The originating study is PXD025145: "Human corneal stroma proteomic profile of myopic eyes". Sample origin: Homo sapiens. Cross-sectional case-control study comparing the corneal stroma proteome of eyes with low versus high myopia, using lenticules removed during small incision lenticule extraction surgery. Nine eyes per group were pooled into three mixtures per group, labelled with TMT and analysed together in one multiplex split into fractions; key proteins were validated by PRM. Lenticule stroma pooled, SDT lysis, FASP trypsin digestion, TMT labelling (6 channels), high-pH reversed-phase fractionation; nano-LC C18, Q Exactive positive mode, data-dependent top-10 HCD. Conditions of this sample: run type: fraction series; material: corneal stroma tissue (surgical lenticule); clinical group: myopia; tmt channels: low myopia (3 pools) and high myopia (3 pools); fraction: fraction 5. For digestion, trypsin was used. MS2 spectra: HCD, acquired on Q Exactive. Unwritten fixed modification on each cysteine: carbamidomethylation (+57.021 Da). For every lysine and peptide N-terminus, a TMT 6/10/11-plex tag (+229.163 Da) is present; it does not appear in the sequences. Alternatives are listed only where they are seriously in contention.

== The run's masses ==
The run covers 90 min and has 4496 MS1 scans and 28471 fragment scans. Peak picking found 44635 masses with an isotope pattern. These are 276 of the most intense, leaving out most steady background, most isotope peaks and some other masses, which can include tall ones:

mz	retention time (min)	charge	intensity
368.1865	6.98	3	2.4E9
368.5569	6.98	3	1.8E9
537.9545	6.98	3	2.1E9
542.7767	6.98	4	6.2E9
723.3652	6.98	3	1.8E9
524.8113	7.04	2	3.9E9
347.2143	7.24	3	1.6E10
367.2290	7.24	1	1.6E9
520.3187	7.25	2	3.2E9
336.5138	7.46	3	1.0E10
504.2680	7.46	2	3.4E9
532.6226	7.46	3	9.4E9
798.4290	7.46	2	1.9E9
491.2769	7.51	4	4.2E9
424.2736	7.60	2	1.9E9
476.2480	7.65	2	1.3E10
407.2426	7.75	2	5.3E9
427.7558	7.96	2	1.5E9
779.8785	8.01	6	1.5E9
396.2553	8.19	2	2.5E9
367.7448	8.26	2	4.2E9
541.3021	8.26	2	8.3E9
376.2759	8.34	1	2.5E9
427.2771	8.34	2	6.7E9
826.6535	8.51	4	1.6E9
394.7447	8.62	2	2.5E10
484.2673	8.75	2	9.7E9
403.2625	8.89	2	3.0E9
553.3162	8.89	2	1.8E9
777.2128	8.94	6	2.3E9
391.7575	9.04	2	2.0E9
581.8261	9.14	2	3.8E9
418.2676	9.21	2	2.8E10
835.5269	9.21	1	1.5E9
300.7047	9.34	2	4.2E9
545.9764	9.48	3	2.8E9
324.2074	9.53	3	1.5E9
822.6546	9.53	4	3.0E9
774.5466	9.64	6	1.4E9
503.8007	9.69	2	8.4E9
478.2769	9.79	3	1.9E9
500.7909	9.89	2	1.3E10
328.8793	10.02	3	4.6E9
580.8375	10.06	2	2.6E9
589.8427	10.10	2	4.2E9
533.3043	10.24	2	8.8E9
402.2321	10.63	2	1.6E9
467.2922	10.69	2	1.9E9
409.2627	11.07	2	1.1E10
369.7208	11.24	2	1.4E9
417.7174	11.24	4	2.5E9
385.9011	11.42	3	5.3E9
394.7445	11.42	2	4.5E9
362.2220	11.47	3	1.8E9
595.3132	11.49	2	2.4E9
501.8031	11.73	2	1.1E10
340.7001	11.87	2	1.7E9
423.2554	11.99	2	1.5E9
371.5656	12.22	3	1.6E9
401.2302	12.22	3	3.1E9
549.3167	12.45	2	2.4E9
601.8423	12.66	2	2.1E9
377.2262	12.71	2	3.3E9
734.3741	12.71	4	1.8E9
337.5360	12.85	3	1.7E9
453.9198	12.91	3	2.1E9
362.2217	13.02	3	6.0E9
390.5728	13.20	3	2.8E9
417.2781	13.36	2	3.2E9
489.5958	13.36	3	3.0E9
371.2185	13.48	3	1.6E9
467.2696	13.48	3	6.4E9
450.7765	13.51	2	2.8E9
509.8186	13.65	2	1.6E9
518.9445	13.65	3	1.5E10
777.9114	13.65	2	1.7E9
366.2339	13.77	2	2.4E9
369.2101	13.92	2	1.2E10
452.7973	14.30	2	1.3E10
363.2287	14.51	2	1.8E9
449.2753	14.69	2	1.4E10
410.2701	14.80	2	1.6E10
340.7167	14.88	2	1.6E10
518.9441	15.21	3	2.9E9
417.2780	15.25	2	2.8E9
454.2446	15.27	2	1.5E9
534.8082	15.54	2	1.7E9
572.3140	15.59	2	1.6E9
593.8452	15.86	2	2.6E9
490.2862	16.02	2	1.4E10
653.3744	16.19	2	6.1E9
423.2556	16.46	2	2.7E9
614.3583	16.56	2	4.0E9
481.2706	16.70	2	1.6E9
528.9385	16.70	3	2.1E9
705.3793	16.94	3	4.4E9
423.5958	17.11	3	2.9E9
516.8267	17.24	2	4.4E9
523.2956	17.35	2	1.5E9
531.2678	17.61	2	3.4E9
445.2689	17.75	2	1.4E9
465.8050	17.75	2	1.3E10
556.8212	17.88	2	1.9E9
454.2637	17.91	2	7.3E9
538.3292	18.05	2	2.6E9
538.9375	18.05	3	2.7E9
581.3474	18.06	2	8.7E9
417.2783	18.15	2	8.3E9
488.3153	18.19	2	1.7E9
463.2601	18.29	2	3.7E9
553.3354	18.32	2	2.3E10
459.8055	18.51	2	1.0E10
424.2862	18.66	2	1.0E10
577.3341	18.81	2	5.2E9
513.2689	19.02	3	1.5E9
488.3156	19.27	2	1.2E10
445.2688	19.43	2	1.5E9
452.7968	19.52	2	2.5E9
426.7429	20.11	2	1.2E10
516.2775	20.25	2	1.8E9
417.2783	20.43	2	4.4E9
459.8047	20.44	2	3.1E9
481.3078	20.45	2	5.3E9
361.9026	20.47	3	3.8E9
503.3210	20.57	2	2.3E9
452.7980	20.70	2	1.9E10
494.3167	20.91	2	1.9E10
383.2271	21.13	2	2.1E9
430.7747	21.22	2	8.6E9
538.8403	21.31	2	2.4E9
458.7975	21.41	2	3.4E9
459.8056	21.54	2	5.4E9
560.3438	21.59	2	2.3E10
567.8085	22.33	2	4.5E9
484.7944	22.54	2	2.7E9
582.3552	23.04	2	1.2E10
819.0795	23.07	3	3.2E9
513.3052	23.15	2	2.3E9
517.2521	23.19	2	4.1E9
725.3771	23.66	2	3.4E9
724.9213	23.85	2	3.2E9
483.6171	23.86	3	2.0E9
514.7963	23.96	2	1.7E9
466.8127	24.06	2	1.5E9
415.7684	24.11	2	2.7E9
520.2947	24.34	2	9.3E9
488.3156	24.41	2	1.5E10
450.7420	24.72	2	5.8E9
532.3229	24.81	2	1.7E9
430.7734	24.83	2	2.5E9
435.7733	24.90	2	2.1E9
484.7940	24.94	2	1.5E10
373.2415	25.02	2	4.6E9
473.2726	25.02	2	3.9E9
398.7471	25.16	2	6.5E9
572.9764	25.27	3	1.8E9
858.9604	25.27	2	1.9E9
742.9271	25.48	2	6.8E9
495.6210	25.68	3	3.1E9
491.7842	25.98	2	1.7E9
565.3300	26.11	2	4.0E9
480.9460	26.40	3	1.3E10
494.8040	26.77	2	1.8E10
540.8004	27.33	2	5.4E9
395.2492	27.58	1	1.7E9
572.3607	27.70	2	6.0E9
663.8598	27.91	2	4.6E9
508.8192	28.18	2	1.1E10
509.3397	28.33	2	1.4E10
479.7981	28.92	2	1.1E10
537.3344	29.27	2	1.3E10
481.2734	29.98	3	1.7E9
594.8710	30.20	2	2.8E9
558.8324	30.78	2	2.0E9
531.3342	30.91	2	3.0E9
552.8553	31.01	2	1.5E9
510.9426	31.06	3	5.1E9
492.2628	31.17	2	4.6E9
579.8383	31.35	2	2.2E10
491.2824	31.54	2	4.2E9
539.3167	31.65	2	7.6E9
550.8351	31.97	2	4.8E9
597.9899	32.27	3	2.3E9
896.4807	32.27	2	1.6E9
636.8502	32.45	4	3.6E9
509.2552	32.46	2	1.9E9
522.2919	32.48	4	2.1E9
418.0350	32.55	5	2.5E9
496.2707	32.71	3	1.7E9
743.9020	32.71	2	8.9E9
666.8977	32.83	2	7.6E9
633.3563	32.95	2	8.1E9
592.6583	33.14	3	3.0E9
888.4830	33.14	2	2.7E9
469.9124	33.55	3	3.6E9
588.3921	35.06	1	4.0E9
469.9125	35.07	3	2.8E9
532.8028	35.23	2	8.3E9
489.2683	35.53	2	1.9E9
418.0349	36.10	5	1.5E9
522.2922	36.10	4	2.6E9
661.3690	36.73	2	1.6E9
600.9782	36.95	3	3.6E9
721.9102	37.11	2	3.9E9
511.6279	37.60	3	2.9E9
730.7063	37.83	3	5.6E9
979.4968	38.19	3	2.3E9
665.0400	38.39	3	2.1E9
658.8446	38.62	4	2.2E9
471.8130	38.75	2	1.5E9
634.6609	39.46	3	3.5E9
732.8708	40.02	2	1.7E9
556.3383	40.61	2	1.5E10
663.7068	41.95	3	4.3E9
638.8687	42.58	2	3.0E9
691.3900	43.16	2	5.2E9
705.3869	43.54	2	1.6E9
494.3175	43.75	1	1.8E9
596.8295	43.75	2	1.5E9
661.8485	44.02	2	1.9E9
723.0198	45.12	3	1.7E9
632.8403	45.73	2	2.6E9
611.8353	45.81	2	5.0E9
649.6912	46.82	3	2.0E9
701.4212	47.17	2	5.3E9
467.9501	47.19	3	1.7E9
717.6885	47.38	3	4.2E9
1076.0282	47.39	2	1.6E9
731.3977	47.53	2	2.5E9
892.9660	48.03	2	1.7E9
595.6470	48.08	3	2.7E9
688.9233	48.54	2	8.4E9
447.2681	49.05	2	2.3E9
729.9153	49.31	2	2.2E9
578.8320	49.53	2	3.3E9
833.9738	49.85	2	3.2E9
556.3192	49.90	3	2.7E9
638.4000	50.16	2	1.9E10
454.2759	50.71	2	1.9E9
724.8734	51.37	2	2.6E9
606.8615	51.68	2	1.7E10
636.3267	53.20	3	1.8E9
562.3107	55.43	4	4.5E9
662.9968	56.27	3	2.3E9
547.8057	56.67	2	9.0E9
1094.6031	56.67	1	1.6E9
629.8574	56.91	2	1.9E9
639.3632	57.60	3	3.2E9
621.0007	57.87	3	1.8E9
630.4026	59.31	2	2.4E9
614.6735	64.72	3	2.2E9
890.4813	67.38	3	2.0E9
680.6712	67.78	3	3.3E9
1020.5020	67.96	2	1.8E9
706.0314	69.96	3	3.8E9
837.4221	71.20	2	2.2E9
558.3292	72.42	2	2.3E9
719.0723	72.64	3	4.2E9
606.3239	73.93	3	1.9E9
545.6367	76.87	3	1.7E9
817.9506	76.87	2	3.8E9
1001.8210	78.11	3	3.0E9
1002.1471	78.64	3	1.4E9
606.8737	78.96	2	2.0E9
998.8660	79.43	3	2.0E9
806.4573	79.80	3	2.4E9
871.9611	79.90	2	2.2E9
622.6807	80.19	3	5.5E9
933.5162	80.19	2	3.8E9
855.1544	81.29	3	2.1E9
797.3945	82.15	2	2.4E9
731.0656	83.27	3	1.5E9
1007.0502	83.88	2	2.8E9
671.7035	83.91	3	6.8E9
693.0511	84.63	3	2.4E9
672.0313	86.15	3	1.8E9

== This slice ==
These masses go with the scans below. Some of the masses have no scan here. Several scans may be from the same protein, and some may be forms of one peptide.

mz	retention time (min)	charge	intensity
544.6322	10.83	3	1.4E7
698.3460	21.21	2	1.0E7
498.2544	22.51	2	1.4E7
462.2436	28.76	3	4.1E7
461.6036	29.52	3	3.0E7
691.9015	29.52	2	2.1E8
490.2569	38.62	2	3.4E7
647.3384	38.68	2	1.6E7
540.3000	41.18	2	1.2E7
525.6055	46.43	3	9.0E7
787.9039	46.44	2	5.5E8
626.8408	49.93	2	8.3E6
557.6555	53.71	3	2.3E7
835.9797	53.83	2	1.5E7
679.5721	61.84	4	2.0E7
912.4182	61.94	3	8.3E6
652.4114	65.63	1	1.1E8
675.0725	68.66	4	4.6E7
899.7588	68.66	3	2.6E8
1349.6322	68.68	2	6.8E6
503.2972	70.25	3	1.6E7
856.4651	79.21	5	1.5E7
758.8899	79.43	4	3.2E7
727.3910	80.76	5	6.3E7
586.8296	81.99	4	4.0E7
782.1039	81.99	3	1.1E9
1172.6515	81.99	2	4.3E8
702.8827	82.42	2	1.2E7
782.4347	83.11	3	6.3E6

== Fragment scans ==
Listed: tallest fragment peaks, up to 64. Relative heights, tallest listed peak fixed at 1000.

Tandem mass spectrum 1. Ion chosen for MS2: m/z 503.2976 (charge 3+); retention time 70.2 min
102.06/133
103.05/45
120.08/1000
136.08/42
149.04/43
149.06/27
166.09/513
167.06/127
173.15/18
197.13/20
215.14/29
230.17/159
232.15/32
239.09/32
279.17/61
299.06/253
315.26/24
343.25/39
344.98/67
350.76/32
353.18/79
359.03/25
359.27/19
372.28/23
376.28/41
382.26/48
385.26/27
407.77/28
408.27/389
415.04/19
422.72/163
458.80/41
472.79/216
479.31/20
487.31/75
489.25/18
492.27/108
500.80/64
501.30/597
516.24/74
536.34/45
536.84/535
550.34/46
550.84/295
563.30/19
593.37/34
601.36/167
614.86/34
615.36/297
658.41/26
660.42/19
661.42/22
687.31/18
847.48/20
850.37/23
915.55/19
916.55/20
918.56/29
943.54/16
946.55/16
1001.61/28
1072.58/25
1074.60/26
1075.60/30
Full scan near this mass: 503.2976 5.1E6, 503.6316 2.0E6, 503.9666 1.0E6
Candidates, best first: {"LKDEGVELF": "confident"}
Protein: Collagen alpha-1(XII) chain (COL12A1, Q99715)
Identified fragments: {"102.06": "E immonium", "120.08": "F immonium", "166.09": "y1", "230.17": "cleaved tag", "279.17": "y2", "315.26": "a1", "343.25": "b1", "350.76": "b2++", "408.27": "b3++", "472.79": "b4++", "501.30": "b5++", "550.84": "b6++", "615.36": "b7++", "1001.61": "b5"}

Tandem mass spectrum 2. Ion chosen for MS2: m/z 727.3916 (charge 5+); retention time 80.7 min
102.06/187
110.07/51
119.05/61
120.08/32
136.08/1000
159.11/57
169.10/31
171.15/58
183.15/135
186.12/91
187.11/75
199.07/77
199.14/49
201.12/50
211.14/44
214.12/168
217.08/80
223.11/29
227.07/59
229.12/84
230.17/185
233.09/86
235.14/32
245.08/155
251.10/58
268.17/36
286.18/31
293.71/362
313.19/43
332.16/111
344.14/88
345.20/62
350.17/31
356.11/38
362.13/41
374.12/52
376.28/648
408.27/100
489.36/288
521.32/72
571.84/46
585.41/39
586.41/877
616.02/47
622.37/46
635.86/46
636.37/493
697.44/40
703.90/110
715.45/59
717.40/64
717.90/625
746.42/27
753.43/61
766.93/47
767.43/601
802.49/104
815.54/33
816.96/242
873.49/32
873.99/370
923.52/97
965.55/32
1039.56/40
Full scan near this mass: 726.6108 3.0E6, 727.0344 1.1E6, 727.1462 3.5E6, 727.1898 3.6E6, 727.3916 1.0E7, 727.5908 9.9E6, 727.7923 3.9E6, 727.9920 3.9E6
Candidates, best first: {"DLKPETEYVVNVYSVVEDEYSEPLK selected as M+1": "confident"}
Protein: Collagen alpha-1(XII) chain (COL12A1, Q99715)
Identified fragments: {"102.06": "E immonium", "136.08": "Y immonium", "159.11": "SV-CO internal", "169.10": "SV-H2O internal", "171.15": "VV-CO internal", "183.15": "PL-CO internal", "186.12": "VN-CO internal", "187.11": "SV internal", "199.07": "SE-H2O internal", "199.14": "VV internal", "201.12": "VE-CO internal", "211.14": "PL internal", "214.12": "VN internal", "217.08": "SE internal", "223.11": "YS-CO internal", "227.07": "ED-H2O internal", "229.12": "VE internal", "230.17": "cleaved tag", "233.09": "YS-H2O internal", "245.08": "ED internal", "251.10": "YS internal", "268.17": "SVV-H2O internal", "286.18": "SVV internal", "293.71": "y3++", "313.19": "VVN internal", "332.16": "VYS-H2O internal", "344.14": "VED internal", "345.20": "b1", "350.17": "VYS internal", "356.11": "EDE-H2O internal", "374.12": "EDE internal", "376.28": "y1", "408.27": "b3++", "489.36": "y2", "521.32": "b5++", "571.84": "b6++", "586.41": "y3", "636.37": "b7++", "697.44": "y4-H2O", "715.45": "y4", "717.90": "b8++", "767.43": "b9++", "802.49": "y5", "815.54": "b3", "816.96": "b10++", "873.99": "b11++", "923.52": "b12++", "965.55": "y6", "1039.56": "b14-H2O++"}

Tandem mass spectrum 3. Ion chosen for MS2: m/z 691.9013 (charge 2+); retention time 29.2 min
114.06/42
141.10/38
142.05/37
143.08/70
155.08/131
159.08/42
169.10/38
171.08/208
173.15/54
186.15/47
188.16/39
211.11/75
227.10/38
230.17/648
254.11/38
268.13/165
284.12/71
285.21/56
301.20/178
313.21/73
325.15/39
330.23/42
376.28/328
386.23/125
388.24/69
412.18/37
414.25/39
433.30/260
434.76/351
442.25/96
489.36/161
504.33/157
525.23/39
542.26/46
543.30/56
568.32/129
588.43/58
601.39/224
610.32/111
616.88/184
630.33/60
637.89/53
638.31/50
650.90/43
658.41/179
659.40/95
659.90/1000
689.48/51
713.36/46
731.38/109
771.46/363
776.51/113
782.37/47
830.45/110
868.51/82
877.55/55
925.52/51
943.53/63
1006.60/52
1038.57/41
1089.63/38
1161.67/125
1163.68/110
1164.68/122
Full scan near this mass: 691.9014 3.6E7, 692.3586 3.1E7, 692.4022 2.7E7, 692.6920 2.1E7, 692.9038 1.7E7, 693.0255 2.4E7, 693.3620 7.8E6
Candidates, best first: {"M[+15.9949]ETSTVLK": "fairly confident"}
Protein: Collagen alpha-1(XII) chain (COL12A1, Q99715)
Identified fragments: {"230.17": "cleaved tag", "376.28": "y1", "442.25": "b2-CH4SO", "489.36": "y2", "543.30": "b3-CH4SO", "588.43": "y3", "630.33": "b4-CH4SO", "659.90": "precursor-CH4SO++", "689.48": "y4", "731.38": "b5-CH4SO", "776.51": "y5", "830.45": "b6-CH4SO", "877.55": "y6", "943.53": "b7-CH4SO", "1006.60": "y7"}

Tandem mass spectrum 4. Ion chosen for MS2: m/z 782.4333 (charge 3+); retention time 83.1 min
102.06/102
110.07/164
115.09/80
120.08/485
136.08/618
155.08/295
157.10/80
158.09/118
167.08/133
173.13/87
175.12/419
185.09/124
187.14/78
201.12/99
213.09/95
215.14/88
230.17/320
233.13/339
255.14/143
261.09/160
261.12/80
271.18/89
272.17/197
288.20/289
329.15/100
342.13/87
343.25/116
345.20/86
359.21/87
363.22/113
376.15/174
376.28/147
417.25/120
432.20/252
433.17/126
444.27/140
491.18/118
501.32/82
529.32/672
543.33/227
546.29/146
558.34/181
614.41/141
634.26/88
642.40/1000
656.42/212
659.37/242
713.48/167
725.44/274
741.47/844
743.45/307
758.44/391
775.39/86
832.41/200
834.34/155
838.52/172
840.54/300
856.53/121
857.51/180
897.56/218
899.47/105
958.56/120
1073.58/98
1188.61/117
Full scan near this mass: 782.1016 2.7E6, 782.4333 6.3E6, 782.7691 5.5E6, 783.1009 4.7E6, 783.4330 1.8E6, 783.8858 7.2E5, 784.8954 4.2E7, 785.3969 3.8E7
Candidates, best first: {"LGELVVGPYDN[+0.9840]TVVLEELR": "confident"}
Protein: Collagen alpha-1(XII) chain (COL12A1, Q99715)
Identified fragments: {"102.06": "E immonium", "136.08": "Y immonium", "155.08": "GP internal", "157.10": "VG internal", "158.09": "y1-NH3", "173.13": "TV-CO internal", "175.12": "y1", "201.12": "TV internal", "230.17": "cleaved tag", "233.13": "PY-CO internal", "261.12": "PY internal", "271.18": "y2-NH3", "288.20": "y2", "343.25": "b1", "376.15": "PYD internal", "417.25": "y3", "433.17": "GPYD internal", "491.18": "PYDN[+0.9840] internal", "501.32": "a3", "529.32": "b3", "546.29": "y4", "614.41": "a4", "642.40": "b4", "659.37": "y5", "713.48": "a5", "741.47": "b5", "758.44": "y6", "840.54": "b6", "857.51": "y7", "897.56": "b7", "958.56": "y8", "1073.58": "y9", "1188.61": "y10"}

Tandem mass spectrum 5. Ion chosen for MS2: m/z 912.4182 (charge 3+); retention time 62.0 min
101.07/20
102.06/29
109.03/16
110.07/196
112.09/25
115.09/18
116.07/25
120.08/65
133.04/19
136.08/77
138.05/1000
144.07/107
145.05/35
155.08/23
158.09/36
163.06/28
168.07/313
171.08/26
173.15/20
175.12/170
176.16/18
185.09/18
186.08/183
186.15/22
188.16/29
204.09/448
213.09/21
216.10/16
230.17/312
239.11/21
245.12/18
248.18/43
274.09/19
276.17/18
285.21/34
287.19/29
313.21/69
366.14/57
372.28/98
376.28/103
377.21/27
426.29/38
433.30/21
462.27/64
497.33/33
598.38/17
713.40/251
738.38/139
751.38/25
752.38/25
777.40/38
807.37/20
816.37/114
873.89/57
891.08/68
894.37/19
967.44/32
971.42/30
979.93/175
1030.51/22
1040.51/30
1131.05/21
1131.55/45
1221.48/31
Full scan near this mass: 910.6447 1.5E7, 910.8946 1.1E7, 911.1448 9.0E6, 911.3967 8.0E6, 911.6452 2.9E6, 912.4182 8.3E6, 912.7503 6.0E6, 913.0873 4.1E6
Candidates, best first: {"M[+15.9949]IATDPDDTHAYNVADFESLSR + a sodium ion in place of a proton (+21.982 Da) (site open)": "tentative"}
Protein: Collagen alpha-1(XII) chain (COL12A1, Q99715), if the peptide is right
Identified fragments: {"102.06": "E immonium", "110.07": "H immonium", "112.09": "R-NH3 immonium", "120.08": "F immonium", "136.08": "Y immonium", "158.09": "y1-NH3", "175.12": "y1", "230.17": "cleaved tag", "245.12": "y2-NH3", "377.21": "b1", "426.29": "b2-CH4SO", "462.27": "y4", "497.33": "b3-CH4SO", "598.38": "b4-CH4SO", "713.40": "b5-CH4SO", "738.38": "y6", "777.40": "b5", "807.37": "y14-H2O++", "816.37": "y14++", "873.89": "y15++", "891.08": "precursor-CH4SO+++", "971.42": "y17-NH3++", "979.93": "y17++", "1040.51": "b8-CH4SO"}

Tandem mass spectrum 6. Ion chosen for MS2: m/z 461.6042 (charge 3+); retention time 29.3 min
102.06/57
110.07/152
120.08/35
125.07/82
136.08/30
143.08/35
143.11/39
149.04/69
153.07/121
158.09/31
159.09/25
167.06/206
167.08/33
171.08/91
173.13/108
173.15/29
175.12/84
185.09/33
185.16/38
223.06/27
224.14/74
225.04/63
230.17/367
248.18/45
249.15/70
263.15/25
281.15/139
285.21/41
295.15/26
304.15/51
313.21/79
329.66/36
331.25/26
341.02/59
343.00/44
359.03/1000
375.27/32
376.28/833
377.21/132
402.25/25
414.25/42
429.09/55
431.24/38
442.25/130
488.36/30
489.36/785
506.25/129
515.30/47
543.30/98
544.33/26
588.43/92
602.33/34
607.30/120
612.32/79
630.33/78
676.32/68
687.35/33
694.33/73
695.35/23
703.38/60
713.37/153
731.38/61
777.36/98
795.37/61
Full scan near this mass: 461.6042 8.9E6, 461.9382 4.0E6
Same neutral mass as scan 3, at another charge and at about the same time. Shared peaks include that scan's y1, y2 and y3.
Candidates, best first: {"M[+15.9949]ETSTVLK": "confident"}
Protein: Collagen alpha-1(XII) chain (COL12A1, Q99715)
Identified fragments: {"102.06": "E immonium", "230.17": "cleaved tag", "376.28": "y1", "377.21": "b1", "442.25": "b2-CH4SO", "489.36": "y2", "506.25": "b2", "543.30": "b3-CH4SO", "588.43": "y3", "607.30": "b3", "630.33": "b4-CH4SO", "676.32": "b4-H2O", "694.33": "b4", "731.38": "b5-CH4SO", "777.36": "b5-H2O", "795.37": "b5"}

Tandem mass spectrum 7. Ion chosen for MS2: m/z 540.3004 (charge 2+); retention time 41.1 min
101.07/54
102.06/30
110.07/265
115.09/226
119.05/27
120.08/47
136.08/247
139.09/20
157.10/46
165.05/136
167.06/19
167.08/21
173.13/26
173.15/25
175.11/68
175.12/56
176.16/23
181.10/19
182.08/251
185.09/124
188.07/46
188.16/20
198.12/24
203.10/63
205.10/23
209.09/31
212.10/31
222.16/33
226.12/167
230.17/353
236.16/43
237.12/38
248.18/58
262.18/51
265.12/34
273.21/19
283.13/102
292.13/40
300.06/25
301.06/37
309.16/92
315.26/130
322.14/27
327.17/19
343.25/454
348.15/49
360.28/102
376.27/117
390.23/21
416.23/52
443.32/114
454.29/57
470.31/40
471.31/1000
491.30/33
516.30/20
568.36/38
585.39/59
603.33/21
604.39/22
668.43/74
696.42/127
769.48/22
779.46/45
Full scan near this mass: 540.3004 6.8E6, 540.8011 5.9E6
Candidates, best first: {"LQPQTTY": "confident"}
Protein: Collagen alpha-1(XII) chain (COL12A1, Q99715)
Identified fragments: {"101.07": "Q immonium", "136.08": "Y immonium", "175.11": "TT-CO internal", "182.08": "y1", "185.09": "TT-H2O internal", "198.12": "QP-CO internal", "203.10": "TT internal", "226.12": "QP internal", "230.17": "cleaved tag", "265.12": "y2-H2O", "283.13": "y2", "309.16": "PQT-H2O internal", "315.26": "a1", "327.17": "PQT internal", "343.25": "b1", "443.32": "a2", "454.29": "b2-NH3", "471.31": "b2", "568.36": "b3", "668.43": "a4", "696.42": "b4", "779.46": "b5-H2O"}

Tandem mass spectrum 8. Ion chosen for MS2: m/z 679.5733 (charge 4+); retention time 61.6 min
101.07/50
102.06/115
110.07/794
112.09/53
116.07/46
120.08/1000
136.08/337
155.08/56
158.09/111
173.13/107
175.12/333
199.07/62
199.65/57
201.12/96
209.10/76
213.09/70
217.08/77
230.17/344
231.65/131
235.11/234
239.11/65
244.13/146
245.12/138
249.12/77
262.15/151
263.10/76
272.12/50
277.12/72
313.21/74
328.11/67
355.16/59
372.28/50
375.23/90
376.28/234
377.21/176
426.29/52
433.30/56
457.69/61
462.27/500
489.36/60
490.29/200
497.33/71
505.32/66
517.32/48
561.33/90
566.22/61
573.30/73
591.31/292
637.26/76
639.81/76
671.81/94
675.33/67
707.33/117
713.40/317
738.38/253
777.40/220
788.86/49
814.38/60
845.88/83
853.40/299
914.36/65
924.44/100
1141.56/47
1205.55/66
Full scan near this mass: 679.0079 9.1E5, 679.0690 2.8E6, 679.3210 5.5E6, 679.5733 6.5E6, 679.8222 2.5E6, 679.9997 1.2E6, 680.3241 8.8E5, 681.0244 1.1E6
Candidates, best first: {"M[+15.9949]IATDPDDTHAYNVADFESLSR selected as M+2": "confident"}
Protein: Collagen alpha-1(XII) chain (COL12A1, Q99715)
Identified fragments: {"102.06": "E immonium", "110.07": "H immonium", "112.09": "R-NH3 immonium", "120.08": "F immonium", "136.08": "Y immonium", "158.09": "y1-NH3", "173.13": "SL-CO internal", "175.12": "y1", "199.07": "TD-H2O internal", "201.12": "SL internal", "209.10": "HA internal", "213.09": "DP internal", "217.08": "TD internal", "230.17": "cleaved tag", "235.11": "AY internal", "239.11": "TH internal", "245.12": "y2-NH3", "249.12": "FE-CO internal", "262.15": "y2", "263.10": "DF internal", "277.12": "FE internal", "328.11": "DPD internal", "375.23": "y3", "377.21": "b1", "426.29": "b2-CH4SO", "462.27": "y4", "490.29": "b2", "497.33": "b3-CH4SO", "561.33": "b3", "566.22": "PDDTH internal", "573.30": "y5-H2O", "591.31": "y5", "637.26": "PDDTHA internal", "671.81": "b10++", "707.33": "b11++", "713.40": "b5-CH4SO", "738.38": "y6", "777.40": "b5", "788.86": "b12++", "845.88": "b13++", "853.40": "y7", "924.44": "y8", "1141.56": "b9-CH4SO", "1205.55": "b9"}

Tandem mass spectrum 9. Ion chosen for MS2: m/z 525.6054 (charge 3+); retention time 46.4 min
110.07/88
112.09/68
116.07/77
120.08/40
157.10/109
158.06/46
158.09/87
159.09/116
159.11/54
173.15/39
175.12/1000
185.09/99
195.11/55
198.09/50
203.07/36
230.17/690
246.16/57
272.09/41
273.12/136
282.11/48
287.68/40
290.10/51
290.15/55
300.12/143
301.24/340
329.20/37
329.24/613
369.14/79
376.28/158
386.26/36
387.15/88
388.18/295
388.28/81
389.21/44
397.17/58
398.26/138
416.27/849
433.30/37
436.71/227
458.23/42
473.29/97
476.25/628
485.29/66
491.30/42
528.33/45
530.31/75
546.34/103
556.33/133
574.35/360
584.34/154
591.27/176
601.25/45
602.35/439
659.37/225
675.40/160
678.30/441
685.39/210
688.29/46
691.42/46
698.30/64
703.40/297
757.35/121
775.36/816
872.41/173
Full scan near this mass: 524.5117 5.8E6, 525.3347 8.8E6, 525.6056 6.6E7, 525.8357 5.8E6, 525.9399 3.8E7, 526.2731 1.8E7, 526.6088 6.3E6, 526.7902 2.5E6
Candidates, best first: {"VSWTPPSDSVDR": "confident"}
Protein: Collagen alpha-1(XII) chain (COL12A1, Q99715)
Identified fragments: {"112.09": "R-NH3 immonium", "157.10": "PS-CO internal", "158.09": "y1-NH3", "159.09": "W immonium", "175.12": "y1", "185.09": "PS internal", "195.11": "y3++", "203.07": "SD internal", "230.17": "cleaved tag", "272.09": "SDS-H2O internal", "273.12": "y2-NH3", "282.11": "PSD-H2O internal", "290.10": "SDS internal", "290.15": "y2", "300.12": "PSD internal", "301.24": "a1", "329.24": "b1", "387.15": "PSDS internal", "388.18": "y7++", "388.28": "a2", "389.21": "y3", "397.17": "PPSD internal", "398.26": "b2-H2O", "416.27": "b2", "436.71": "y8++", "458.23": "y4-H2O", "476.25": "y4", "574.35": "a3", "584.34": "b3-H2O", "591.27": "y5", "601.25": "PSDSVD internal", "602.35": "b3", "675.40": "a4", "678.30": "y6", "685.39": "b4-H2O", "703.40": "b4", "757.35": "y7-H2O", "775.36": "y7", "872.41": "y8"}

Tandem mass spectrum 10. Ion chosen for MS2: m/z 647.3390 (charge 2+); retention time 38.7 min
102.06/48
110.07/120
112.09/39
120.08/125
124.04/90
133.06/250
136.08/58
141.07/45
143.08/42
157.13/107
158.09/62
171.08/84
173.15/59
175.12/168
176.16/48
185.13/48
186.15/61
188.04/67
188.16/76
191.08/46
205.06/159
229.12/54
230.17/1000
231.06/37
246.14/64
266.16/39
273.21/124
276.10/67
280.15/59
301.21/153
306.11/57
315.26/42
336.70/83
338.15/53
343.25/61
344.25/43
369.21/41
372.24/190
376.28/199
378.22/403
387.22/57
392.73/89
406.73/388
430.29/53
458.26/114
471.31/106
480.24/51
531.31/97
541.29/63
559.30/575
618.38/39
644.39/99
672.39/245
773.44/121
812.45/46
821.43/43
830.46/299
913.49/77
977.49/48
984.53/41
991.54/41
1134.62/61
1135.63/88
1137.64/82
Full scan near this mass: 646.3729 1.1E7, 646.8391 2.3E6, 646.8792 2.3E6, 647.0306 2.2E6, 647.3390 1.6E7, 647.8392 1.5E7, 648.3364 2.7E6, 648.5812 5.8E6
Candidates, best first: {"GGNTLTGM[+15.9949]ALN": "confident"}
Protein: Collagen alpha-1(XII) chain (COL12A1, Q99715)
Identified fragments: {"133.06": "y1", "229.12": "y2-NH3", "230.17": "cleaved tag", "246.14": "y2", "276.10": "GM[+15.9949]A internal", "306.11": "TGM[+15.9949] internal", "458.26": "b3", "531.31": "a4", "541.29": "b4-H2O", "559.30": "b4", "644.39": "a5", "672.39": "b5", "773.44": "b6", "812.45": "b7-H2O", "830.46": "b7", "913.49": "b8-CH4SO", "977.49": "b8", "984.53": "b9-CH4SO"}

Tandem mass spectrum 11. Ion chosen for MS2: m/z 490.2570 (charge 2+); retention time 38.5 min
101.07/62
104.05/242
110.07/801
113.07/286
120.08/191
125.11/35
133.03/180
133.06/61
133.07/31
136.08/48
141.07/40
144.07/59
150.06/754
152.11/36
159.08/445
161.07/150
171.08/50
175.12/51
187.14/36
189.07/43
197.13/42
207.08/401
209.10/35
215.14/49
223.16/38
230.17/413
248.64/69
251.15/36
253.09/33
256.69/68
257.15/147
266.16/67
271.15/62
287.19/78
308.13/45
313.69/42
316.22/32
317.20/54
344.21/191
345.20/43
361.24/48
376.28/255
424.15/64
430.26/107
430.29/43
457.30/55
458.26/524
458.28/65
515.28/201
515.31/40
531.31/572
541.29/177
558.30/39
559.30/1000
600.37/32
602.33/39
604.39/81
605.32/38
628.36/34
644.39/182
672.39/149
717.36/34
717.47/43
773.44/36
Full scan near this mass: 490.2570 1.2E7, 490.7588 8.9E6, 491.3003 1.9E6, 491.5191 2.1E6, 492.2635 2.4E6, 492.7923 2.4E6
Relative to scan 10, this peptide measures about 314.16 Da lighter. The peaks in common include scan 10's b3, b4, b5 and b6.
Candidates, best first: {"GGNTLTGM": "confident"}
Protein: Collagen alpha-1(XII) chain (COL12A1, Q99715)
Identified fragments: {"104.05": "M immonium", "150.06": "y1", "189.07": "y2-H2O", "207.08": "y2", "230.17": "cleaved tag", "287.19": "b1", "308.13": "y3", "316.22": "a2", "344.21": "b2", "430.26": "a3", "458.26": "b3", "531.31": "a4", "541.29": "b4-H2O", "559.30": "b4", "644.39": "a5", "672.39": "b5", "773.44": "b6"}

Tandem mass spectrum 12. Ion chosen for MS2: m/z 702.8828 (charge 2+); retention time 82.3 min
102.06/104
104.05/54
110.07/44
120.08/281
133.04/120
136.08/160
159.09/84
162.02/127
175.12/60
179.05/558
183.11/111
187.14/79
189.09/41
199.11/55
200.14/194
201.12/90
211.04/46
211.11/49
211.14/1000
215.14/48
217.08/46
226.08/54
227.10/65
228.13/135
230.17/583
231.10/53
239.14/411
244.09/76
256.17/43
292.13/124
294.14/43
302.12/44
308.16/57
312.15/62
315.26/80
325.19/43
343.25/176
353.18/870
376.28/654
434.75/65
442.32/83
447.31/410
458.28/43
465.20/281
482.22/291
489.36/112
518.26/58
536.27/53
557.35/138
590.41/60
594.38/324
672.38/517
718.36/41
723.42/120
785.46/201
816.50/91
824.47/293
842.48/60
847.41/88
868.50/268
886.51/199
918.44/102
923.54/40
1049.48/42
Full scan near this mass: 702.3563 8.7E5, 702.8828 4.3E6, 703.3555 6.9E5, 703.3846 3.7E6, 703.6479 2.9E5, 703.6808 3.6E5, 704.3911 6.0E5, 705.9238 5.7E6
Candidates, best first: {"IVDDLTINLC": "confident"}
Protein: Collagen alpha-1(XII) chain (COL12A1, Q99715)
Identified fragments: {"133.04": "C(cam) immonium", "179.05": "y1", "230.17": "cleaved tag", "292.13": "y2", "315.26": "a1", "343.25": "b1", "442.32": "b2", "557.35": "b3", "672.38": "b4", "785.46": "b5", "868.50": "b6-H2O", "886.51": "b6"}

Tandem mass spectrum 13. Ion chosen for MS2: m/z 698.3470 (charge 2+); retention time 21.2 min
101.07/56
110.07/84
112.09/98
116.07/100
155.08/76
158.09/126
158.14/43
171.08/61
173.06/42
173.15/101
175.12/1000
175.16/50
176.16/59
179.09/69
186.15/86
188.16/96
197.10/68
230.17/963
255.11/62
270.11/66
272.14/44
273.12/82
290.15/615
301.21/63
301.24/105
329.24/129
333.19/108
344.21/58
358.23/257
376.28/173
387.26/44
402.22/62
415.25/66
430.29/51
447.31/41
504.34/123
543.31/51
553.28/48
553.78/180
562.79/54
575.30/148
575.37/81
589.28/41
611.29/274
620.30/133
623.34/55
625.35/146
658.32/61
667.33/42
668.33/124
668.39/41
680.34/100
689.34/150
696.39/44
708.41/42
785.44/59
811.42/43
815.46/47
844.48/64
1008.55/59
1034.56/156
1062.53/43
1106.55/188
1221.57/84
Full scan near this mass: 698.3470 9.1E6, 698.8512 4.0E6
Candidates, best first: {"VTFHPTGDDR and a sodium ion in place of a proton (+21.982 Da), position not fixed by the fragments": "doubtful"}
Protein: Collagen alpha-1(XII) chain (COL12A1, Q99715), if the peptide is right
Identified fragments: {"110.07": "H immonium", "112.09": "R-NH3 immonium", "158.09": "y1-NH3", "175.12": "y1", "230.17": "cleaved tag", "272.14": "y2-H2O", "273.12": "y2-NH3", "290.15": "y2", "301.24": "a1", "329.24": "b1", "430.29": "b2", "553.78": "b8++", "611.29": "b9++", "689.34": "precursor-H2O++", "1106.55": "b8", "1221.57": "b9"}

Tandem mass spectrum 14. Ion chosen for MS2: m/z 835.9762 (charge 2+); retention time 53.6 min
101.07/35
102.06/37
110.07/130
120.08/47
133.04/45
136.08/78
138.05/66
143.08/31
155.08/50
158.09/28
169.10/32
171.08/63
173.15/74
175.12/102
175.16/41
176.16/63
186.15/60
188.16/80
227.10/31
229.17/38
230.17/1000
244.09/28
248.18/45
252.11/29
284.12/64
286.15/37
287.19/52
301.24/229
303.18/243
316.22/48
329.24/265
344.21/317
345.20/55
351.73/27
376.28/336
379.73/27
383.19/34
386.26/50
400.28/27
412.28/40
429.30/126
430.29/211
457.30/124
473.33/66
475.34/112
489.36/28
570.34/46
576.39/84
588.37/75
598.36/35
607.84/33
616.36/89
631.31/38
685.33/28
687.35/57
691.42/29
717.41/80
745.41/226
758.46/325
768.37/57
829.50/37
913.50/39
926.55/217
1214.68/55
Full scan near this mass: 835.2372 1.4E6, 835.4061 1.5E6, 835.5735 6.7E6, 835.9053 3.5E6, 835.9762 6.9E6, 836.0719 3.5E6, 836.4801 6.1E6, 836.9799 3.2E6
Candidates, best first: {"VTWEPAPGEVK": "confident"}
Protein: Collagen alpha-1(XII) chain (COL12A1, Q99715)
Identified fragments: {"102.06": "E immonium", "230.17": "cleaved tag", "284.12": "PGE internal", "301.24": "a1", "329.24": "b1", "376.28": "y1", "379.73": "y5++", "383.19": "PGEV internal", "412.28": "b2-H2O", "430.29": "b2", "475.34": "y2", "588.37": "a3", "598.36": "b3-H2O", "616.36": "b3", "717.41": "a4", "745.41": "b4", "758.46": "y5", "829.50": "y6", "913.50": "b6", "926.55": "y7"}

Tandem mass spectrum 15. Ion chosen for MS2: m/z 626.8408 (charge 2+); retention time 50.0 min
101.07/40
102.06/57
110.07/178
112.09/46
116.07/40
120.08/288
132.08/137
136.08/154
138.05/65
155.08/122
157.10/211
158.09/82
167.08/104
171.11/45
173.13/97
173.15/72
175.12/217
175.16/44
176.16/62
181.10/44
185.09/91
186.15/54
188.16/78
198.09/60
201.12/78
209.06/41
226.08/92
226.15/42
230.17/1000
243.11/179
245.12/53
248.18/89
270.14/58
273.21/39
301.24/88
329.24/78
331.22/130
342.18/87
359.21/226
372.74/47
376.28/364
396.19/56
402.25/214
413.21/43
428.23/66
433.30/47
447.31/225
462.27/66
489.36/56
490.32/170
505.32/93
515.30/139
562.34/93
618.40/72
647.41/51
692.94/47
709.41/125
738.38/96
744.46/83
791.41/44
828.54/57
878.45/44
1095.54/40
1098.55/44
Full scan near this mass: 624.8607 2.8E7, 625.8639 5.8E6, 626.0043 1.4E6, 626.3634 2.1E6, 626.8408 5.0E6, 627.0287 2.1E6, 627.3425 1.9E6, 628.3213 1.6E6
Candidates, best first: {"VADFESLSR": "leaning"}
Protein: Collagen alpha-1(XII) chain (COL12A1, Q99715), if the peptide is right
Identified fragments: {"102.06": "E immonium", "112.09": "R-NH3 immonium", "120.08": "F immonium", "158.09": "y1-NH3", "175.12": "y1", "230.17": "cleaved tag", "245.12": "y2-NH3", "301.24": "a1", "329.24": "b1", "462.27": "y4", "515.30": "b3", "738.38": "y6", "791.41": "b5", "878.45": "b6"}

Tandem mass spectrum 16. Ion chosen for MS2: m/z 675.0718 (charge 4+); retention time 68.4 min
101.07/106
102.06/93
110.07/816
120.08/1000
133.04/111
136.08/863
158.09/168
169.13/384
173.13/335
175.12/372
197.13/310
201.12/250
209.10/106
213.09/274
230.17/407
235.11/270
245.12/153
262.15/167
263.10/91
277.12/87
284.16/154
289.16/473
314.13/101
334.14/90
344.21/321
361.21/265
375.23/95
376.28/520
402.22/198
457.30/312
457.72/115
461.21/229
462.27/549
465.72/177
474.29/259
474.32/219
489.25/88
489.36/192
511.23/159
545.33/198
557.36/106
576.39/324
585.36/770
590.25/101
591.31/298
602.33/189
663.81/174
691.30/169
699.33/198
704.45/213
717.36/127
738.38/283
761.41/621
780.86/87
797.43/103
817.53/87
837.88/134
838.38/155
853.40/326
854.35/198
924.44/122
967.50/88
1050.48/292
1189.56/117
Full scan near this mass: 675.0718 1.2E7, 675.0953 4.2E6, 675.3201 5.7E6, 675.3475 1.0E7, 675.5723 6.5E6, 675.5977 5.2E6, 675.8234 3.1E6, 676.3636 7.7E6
Candidates, best first: {"MIATDPDDTHAYNVADFESLSR": "confident"}
Protein: Collagen alpha-1(XII) chain (COL12A1, Q99715)
Identified fragments: {"102.06": "E immonium", "110.07": "H immonium", "120.08": "F immonium", "136.08": "Y immonium", "158.09": "y1-NH3", "173.13": "SL-CO internal", "175.12": "y1", "201.12": "SL internal", "209.10": "HA internal", "213.09": "DP internal", "230.17": "cleaved tag", "235.11": "AY internal", "245.12": "y2-NH3", "262.15": "y2", "263.10": "DF internal", "277.12": "FE internal", "314.13": "TDP internal", "334.14": "ADF internal", "361.21": "b1", "375.23": "y3", "462.27": "y4", "474.29": "b2", "545.33": "b3", "591.31": "y5", "663.81": "b10++", "699.33": "b11++", "738.38": "y6", "761.41": "b5", "780.86": "b12++", "837.88": "b13++", "838.38": "b13++ isotope", "853.40": "y7", "924.44": "y8", "1189.56": "b9"}
Probable co-eluting peptide: NLQPDTSYTVTVVPVYTEGDGGR/4 at m/z 675.09, with y3 289.16, b2 457.30, y5 461.21, b3 585.36, y6 590.25, y7 691.30, b5 797.43, y10 1050.48

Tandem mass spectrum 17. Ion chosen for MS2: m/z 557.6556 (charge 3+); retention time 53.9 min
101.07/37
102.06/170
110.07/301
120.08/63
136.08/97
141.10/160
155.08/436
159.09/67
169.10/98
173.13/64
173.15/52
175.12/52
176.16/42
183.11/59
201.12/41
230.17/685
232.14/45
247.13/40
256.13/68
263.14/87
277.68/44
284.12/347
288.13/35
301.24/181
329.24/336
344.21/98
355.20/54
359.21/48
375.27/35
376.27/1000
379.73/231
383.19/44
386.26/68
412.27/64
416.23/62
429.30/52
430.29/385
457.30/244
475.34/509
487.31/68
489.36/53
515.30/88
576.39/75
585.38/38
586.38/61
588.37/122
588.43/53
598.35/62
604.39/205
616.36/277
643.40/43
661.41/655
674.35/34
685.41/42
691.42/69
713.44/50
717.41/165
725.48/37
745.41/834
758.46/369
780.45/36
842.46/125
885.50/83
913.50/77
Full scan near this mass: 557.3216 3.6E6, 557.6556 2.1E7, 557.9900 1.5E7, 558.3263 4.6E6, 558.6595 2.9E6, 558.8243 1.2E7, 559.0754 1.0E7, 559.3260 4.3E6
The same neutral mass as scan 14, at another charge and at about the same time. Shared peaks include that scan's b2, b3, b4, b6, y1, y2, y5 and y5++.
Candidates, best first: {"VTWEPAPGEVK": "confident"}
Protein: Collagen alpha-1(XII) chain (COL12A1, Q99715)
Identified fragments: {"102.06": "E immonium", "141.10": "PA-CO internal", "155.08": "PG internal", "159.09": "W immonium", "169.10": "PA internal", "230.17": "cleaved tag", "284.12": "PGE internal", "288.13": "TW internal", "301.24": "a1", "329.24": "b1", "376.27": "y1", "379.73": "y5++", "383.19": "PGEV internal", "412.27": "b2-H2O", "430.29": "b2", "475.34": "y2", "586.38": "y3-H2O", "588.37": "a3", "598.35": "b3-H2O", "604.39": "y3", "616.36": "b3", "643.40": "y4-H2O", "661.41": "y4", "717.41": "a4", "745.41": "b4", "758.46": "y5", "842.46": "b5", "885.50": "a6", "913.50": "b6"}

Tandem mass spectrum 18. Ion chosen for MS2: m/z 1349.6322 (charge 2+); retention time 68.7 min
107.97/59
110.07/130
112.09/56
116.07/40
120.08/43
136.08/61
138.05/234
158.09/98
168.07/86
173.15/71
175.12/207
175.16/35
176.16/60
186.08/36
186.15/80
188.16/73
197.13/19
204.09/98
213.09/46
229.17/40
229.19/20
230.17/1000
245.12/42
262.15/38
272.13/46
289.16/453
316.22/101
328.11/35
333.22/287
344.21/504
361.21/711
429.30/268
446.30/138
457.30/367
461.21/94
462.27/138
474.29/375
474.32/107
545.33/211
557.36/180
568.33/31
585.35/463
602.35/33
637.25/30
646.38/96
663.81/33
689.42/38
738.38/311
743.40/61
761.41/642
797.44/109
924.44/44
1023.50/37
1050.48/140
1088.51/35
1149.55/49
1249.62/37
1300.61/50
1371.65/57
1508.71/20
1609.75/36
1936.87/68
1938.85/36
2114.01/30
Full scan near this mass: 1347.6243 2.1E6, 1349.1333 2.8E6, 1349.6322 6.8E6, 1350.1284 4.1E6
Candidates, best first: {"MIATDPDDTHAYNVADFESLSR selected as M+1": "confident"}
Protein: Collagen alpha-1(XII) chain (COL12A1, Q99715)
Identified fragments: {"110.07": "H immonium", "112.09": "R-NH3 immonium", "120.08": "F immonium", "136.08": "Y immonium", "158.09": "y1-NH3", "175.12": "y1", "213.09": "DP internal", "230.17": "cleaved tag", "245.12": "y2-NH3", "262.15": "y2", "328.11": "DPD internal", "333.22": "a1", "361.21": "b1", "446.30": "a2", "462.27": "y4", "474.29": "b2", "545.33": "b3", "637.25": "PDDTHA internal", "646.38": "b4", "738.38": "y6", "743.40": "b5-H2O", "761.41": "b5", "924.44": "y8", "1023.50": "y9", "1088.51": "b8", "1300.61": "y11", "1371.65": "y12", "1508.71": "y13", "1609.75": "y14", "1936.87": "y17"}

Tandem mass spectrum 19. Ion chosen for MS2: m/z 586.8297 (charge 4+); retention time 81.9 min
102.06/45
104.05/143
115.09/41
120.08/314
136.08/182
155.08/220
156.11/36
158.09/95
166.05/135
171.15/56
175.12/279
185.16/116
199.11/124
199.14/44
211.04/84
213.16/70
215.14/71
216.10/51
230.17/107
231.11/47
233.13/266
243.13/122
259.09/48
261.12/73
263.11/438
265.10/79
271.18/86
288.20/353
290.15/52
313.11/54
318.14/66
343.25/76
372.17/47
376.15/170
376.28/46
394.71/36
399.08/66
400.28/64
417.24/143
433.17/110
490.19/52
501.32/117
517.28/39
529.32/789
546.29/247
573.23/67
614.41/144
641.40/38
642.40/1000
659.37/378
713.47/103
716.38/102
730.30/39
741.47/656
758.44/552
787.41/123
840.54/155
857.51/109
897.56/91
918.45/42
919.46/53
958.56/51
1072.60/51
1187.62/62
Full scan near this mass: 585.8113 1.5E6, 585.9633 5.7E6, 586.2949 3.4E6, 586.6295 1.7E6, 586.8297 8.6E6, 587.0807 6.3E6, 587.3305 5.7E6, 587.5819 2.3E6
Against scan 4, the neutral mass is about 0.99 Da lighter. Recurring here: that scan's y1, y2, y3, y4, y5, y6, y7 and y8. Shifted by that mass: scan 4's y9 to 1072.60, y10 to 1187.62.
Candidates, best first: {"LGELVVGPYDNTVVLEELR": "confident"}
Protein: Collagen alpha-1(XII) chain (COL12A1, Q99715)
Identified fragments: {"102.06": "E immonium", "136.08": "Y immonium", "155.08": "GP internal", "158.09": "y1-NH3", "171.15": "VV-CO internal", "175.12": "y1", "185.16": "LV-CO internal", "199.14": "VV internal", "213.16": "LV internal", "215.14": "EL-CO internal", "216.10": "NT internal", "230.17": "cleaved tag", "233.13": "PY-CO internal", "243.13": "EL internal", "259.09": "EE internal", "261.12": "PY internal", "271.18": "y2-NH3", "288.20": "y2", "318.14": "GPY internal", "343.25": "b1", "372.17": "LEE internal", "376.15": "PYD internal", "400.28": "b2", "417.24": "y3", "433.17": "GPYD internal", "490.19": "PYDN internal", "501.32": "a3", "529.32": "b3", "546.29": "y4", "614.41": "a4", "642.40": "b4", "659.37": "y5", "713.47": "a5", "741.47": "b5", "758.44": "y6", "840.54": "b6", "857.51": "y7", "897.56": "b7", "958.56": "y8", "1072.60": "y9", "1187.62": "y10"}

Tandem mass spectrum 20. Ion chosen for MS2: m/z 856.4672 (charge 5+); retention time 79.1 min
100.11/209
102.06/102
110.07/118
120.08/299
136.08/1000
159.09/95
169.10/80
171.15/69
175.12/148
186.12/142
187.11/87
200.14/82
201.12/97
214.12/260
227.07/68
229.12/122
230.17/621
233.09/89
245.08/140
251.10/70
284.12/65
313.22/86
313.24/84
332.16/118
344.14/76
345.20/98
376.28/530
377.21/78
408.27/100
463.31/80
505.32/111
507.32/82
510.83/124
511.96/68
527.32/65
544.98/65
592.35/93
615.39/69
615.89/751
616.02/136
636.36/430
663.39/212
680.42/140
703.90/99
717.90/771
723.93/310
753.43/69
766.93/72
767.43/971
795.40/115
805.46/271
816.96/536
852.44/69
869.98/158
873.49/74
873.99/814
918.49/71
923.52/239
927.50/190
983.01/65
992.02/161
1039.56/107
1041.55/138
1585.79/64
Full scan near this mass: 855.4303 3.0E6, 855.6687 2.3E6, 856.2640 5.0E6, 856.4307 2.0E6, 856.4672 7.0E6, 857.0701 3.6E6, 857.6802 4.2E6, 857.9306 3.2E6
Candidates, best first: {"DLKPETEYVVNVYSVVEDEYSEPLKGTEK selected as M+2": "confident"}
Protein: Collagen alpha-1(XII) chain (COL12A1, Q99715)
Identified fragments: {"102.06": "E immonium", "136.08": "Y immonium", "169.10": "SV-H2O internal", "186.12": "VN-CO internal", "187.11": "SV internal", "201.12": "VE-CO internal", "214.12": "VN internal", "227.07": "ED-H2O internal", "229.12": "VE internal", "230.17": "cleaved tag", "233.09": "YS-H2O internal", "245.08": "ED internal", "251.10": "YS internal", "344.14": "VED internal", "345.20": "b1", "376.28": "y1", "408.27": "b3++", "505.32": "y2", "510.83": "y5++", "615.89": "y7++", "636.36": "b7++", "663.39": "y4", "680.42": "y8++", "717.90": "b8++", "723.93": "y9++", "767.43": "b9++", "805.46": "y10++", "816.96": "b10++", "869.98": "y11++", "873.99": "b11++", "918.49": "y12-H2O++", "923.52": "b12++", "927.50": "y12++", "983.01": "y13-H2O++", "992.02": "y13++", "1039.56": "b14-H2O++", "1041.55": "y14++"}

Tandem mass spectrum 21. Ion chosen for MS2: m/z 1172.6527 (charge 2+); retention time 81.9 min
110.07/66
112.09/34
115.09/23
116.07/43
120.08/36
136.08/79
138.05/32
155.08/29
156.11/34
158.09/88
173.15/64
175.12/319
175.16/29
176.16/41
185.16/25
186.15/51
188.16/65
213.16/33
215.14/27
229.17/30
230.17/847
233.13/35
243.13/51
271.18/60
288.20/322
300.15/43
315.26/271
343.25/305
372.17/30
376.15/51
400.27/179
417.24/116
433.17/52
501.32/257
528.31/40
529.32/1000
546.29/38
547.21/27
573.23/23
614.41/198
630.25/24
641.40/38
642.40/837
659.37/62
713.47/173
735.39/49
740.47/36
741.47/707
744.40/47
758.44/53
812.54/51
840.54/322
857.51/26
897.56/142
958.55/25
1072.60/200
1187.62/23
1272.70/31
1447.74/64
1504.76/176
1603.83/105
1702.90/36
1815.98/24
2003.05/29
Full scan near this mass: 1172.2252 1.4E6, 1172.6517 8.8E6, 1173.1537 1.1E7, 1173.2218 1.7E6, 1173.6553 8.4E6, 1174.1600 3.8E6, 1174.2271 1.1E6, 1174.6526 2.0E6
Same neutral mass as scan 19, at another charge and at about the same time. Recurring here: that scan's y3, y4, y5, y6, y7, y8, y9 and y10.
Candidates, best first: {"LGELVVGPYDNTVVLEELR": "confident"}
Protein: Collagen alpha-1(XII) chain (COL12A1, Q99715)
Identified fragments: {"112.09": "R-NH3 immonium", "136.08": "Y immonium", "155.08": "GP internal", "158.09": "y1-NH3", "175.12": "y1", "185.16": "LV-CO internal", "213.16": "LV internal", "215.14": "EL-CO internal", "230.17": "cleaved tag", "243.13": "EL internal", "271.18": "y2-NH3", "288.20": "y2", "300.15": "GEL internal", "315.26": "a1", "343.25": "b1", "372.17": "LEE internal", "376.15": "PYD internal", "400.27": "b2", "417.24": "y3", "433.17": "GPYD internal", "501.32": "a3", "529.32": "b3", "546.29": "y4", "614.41": "a4", "642.40": "b4", "659.37": "y5", "713.47": "a5", "741.47": "b5", "758.44": "y6", "812.54": "a6", "840.54": "b6", "857.51": "y7", "897.56": "b7", "958.55": "y8", "1072.60": "y9", "1187.62": "y10", "1272.70": "b10", "1447.74": "y12", "1504.76": "y13", "1603.83": "y14", "1702.90": "y15", "1815.98": "y16"}

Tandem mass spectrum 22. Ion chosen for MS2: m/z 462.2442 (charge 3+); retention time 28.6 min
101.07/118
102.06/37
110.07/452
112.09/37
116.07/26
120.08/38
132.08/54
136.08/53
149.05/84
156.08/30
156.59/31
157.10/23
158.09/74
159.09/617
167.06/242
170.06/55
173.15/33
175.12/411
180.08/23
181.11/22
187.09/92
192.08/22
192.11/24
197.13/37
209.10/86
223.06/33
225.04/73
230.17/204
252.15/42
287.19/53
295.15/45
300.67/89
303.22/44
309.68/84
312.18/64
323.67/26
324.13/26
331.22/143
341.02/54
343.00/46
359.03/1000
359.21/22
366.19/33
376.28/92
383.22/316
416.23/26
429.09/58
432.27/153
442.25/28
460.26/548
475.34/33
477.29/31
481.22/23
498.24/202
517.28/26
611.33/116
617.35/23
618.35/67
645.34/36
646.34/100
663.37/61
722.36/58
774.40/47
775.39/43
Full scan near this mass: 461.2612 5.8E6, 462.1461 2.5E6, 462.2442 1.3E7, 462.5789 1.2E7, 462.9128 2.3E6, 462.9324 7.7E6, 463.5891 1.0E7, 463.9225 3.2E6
Candidates, best first: {"TEWQLN[+0.9840]AHR": "confident"}
Protein: Collagen alpha-1(XII) chain (COL12A1, Q99715)
Identified fragments: {"101.07": "Q immonium", "102.06": "E immonium", "110.07": "H immonium", "112.09": "R-NH3 immonium", "156.59": "y2++", "158.09": "y1-NH3", "159.09": "W immonium", "175.12": "y1", "181.11": "AH-CO internal", "192.11": "y3++", "209.10": "AH internal", "230.17": "cleaved tag", "295.15": "y2-NH3", "303.22": "a1", "312.18": "y2", "324.13": "N[+0.9840]AH internal", "331.22": "b1", "366.19": "y3-NH3", "383.22": "y3", "432.27": "a2", "442.25": "b2-H2O", "460.26": "b2", "481.22": "y4-NH3", "498.24": "y4", "611.33": "y5", "618.35": "a3", "646.34": "b3", "722.36": "y6-NH3", "774.40": "b4"}

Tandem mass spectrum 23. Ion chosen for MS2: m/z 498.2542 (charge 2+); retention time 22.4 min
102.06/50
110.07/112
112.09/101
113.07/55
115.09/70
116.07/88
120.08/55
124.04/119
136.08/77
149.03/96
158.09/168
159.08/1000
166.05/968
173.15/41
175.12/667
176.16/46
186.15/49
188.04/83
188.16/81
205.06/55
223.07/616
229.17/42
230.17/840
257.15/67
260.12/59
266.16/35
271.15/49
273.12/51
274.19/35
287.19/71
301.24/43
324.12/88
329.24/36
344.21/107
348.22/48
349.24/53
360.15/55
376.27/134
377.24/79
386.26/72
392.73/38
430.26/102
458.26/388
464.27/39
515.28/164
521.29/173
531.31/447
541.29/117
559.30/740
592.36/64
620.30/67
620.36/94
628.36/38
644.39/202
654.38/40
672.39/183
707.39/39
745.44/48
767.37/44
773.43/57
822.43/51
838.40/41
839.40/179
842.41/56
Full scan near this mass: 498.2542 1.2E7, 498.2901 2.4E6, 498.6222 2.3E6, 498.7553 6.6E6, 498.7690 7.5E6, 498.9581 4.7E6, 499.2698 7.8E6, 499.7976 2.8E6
Against scan 11, this peptide measures about 15.99 Da heavier. Shared peaks include scan 11's b1, b2, b3, b4, b5 and b6. Moved by the same mass: that scan's y1 to 166.05, y2 to 223.07, y3 to 324.12.
Candidates, best first: {"GGNTLTGM[+15.9949]": "confident"}
Protein: Collagen alpha-1(XII) chain (COL12A1, Q99715)
Identified fragments: {"102.06": "y1-CH4SO", "159.08": "y2-CH4SO", "166.05": "y1", "205.06": "y2-H2O", "223.07": "y2", "230.17": "cleaved tag", "260.12": "y3-CH4SO", "273.12": "GNT internal", "287.19": "b1", "324.12": "y3", "344.21": "b2", "430.26": "a3", "458.26": "b3", "531.31": "a4", "541.29": "b4-H2O", "559.30": "b4", "644.39": "a5", "654.38": "b5-H2O", "672.39": "b5", "745.44": "a6", "773.43": "b6"}

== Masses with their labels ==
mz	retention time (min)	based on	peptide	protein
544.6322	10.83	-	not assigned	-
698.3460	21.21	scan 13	VTFHPTGDDR plus a sodium ion in place of a proton (+21.982 Da), site not determined (only a guess)	COL12A1, if the peptide is right
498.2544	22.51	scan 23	GGNTLTGM[+15.9949]	COL12A1
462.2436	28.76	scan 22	TEWQLN[+0.9840]AHR	COL12A1
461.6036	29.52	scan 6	M[+15.9949]ETSTVLK	COL12A1
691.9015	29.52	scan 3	M[+15.9949]ETSTVLK	COL12A1
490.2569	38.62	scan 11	GGNTLTGM	COL12A1
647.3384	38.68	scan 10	GGNTLTGM[+15.9949]ALN	COL12A1
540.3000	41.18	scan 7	LQPQTTY	COL12A1
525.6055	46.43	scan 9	VSWTPPSDSVDR	COL12A1
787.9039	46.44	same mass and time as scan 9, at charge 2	VSWTPPSDSVDR	COL12A1
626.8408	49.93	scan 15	VADFESLSR (uncertain)	COL12A1, if the peptide is right
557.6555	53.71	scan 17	VTWEPAPGEVK	COL12A1
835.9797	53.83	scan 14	VTWEPAPGEVK	COL12A1
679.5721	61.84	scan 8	M[+15.9949]IATDPDDTHAYNVADFESLSR selected as M+2	COL12A1
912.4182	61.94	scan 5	M[+15.9949]IATDPDDTHAYNVADFESLSR + a sodium ion in place of a proton (+21.982 Da) (site open) (only a guess)	COL12A1, if the peptide is right
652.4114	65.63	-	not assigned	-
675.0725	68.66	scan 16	MIATDPDDTHAYNVADFESLSR	COL12A1
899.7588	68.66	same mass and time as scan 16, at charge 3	MIATDPDDTHAYNVADFESLSR	COL12A1
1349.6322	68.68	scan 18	MIATDPDDTHAYNVADFESLSR selected as M+1	COL12A1
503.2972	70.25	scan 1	LKDEGVELF	COL12A1
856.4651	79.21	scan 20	DLKPETEYVVNVYSVVEDEYSEPLKGTEK selected as M+2	COL12A1
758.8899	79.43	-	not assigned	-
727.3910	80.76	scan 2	DLKPETEYVVNVYSVVEDEYSEPLK selected as M+1	COL12A1
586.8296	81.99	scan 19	LGELVVGPYDNTVVLEELR	COL12A1
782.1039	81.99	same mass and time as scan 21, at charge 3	LGELVVGPYDNTVVLEELR	COL12A1
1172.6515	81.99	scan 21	LGELVVGPYDNTVVLEELR	COL12A1
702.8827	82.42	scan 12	IVDDLTINLC	COL12A1
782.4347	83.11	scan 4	LGELVVGPYDN[+0.9840]TVVLEELR	COL12A1

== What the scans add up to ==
- Scans 1, 2, 3, 4, 6, 7, 8, 9, 10, 11, 12, 14, 16, 17, 18, 19, 20, 21, 22 and 23: 13 peptides of Collagen alpha-1(XII) chain (COL12A1, Q99715). These scans cover residues 1055-1061, 1105-1115, 1130-1148, 1249-1257, 1273-1283, 1323-1331, 1345-1376, 1403-1414 and 1435-1471 of its 3063 residues. Scans 5, 13 and 15 may belong here too.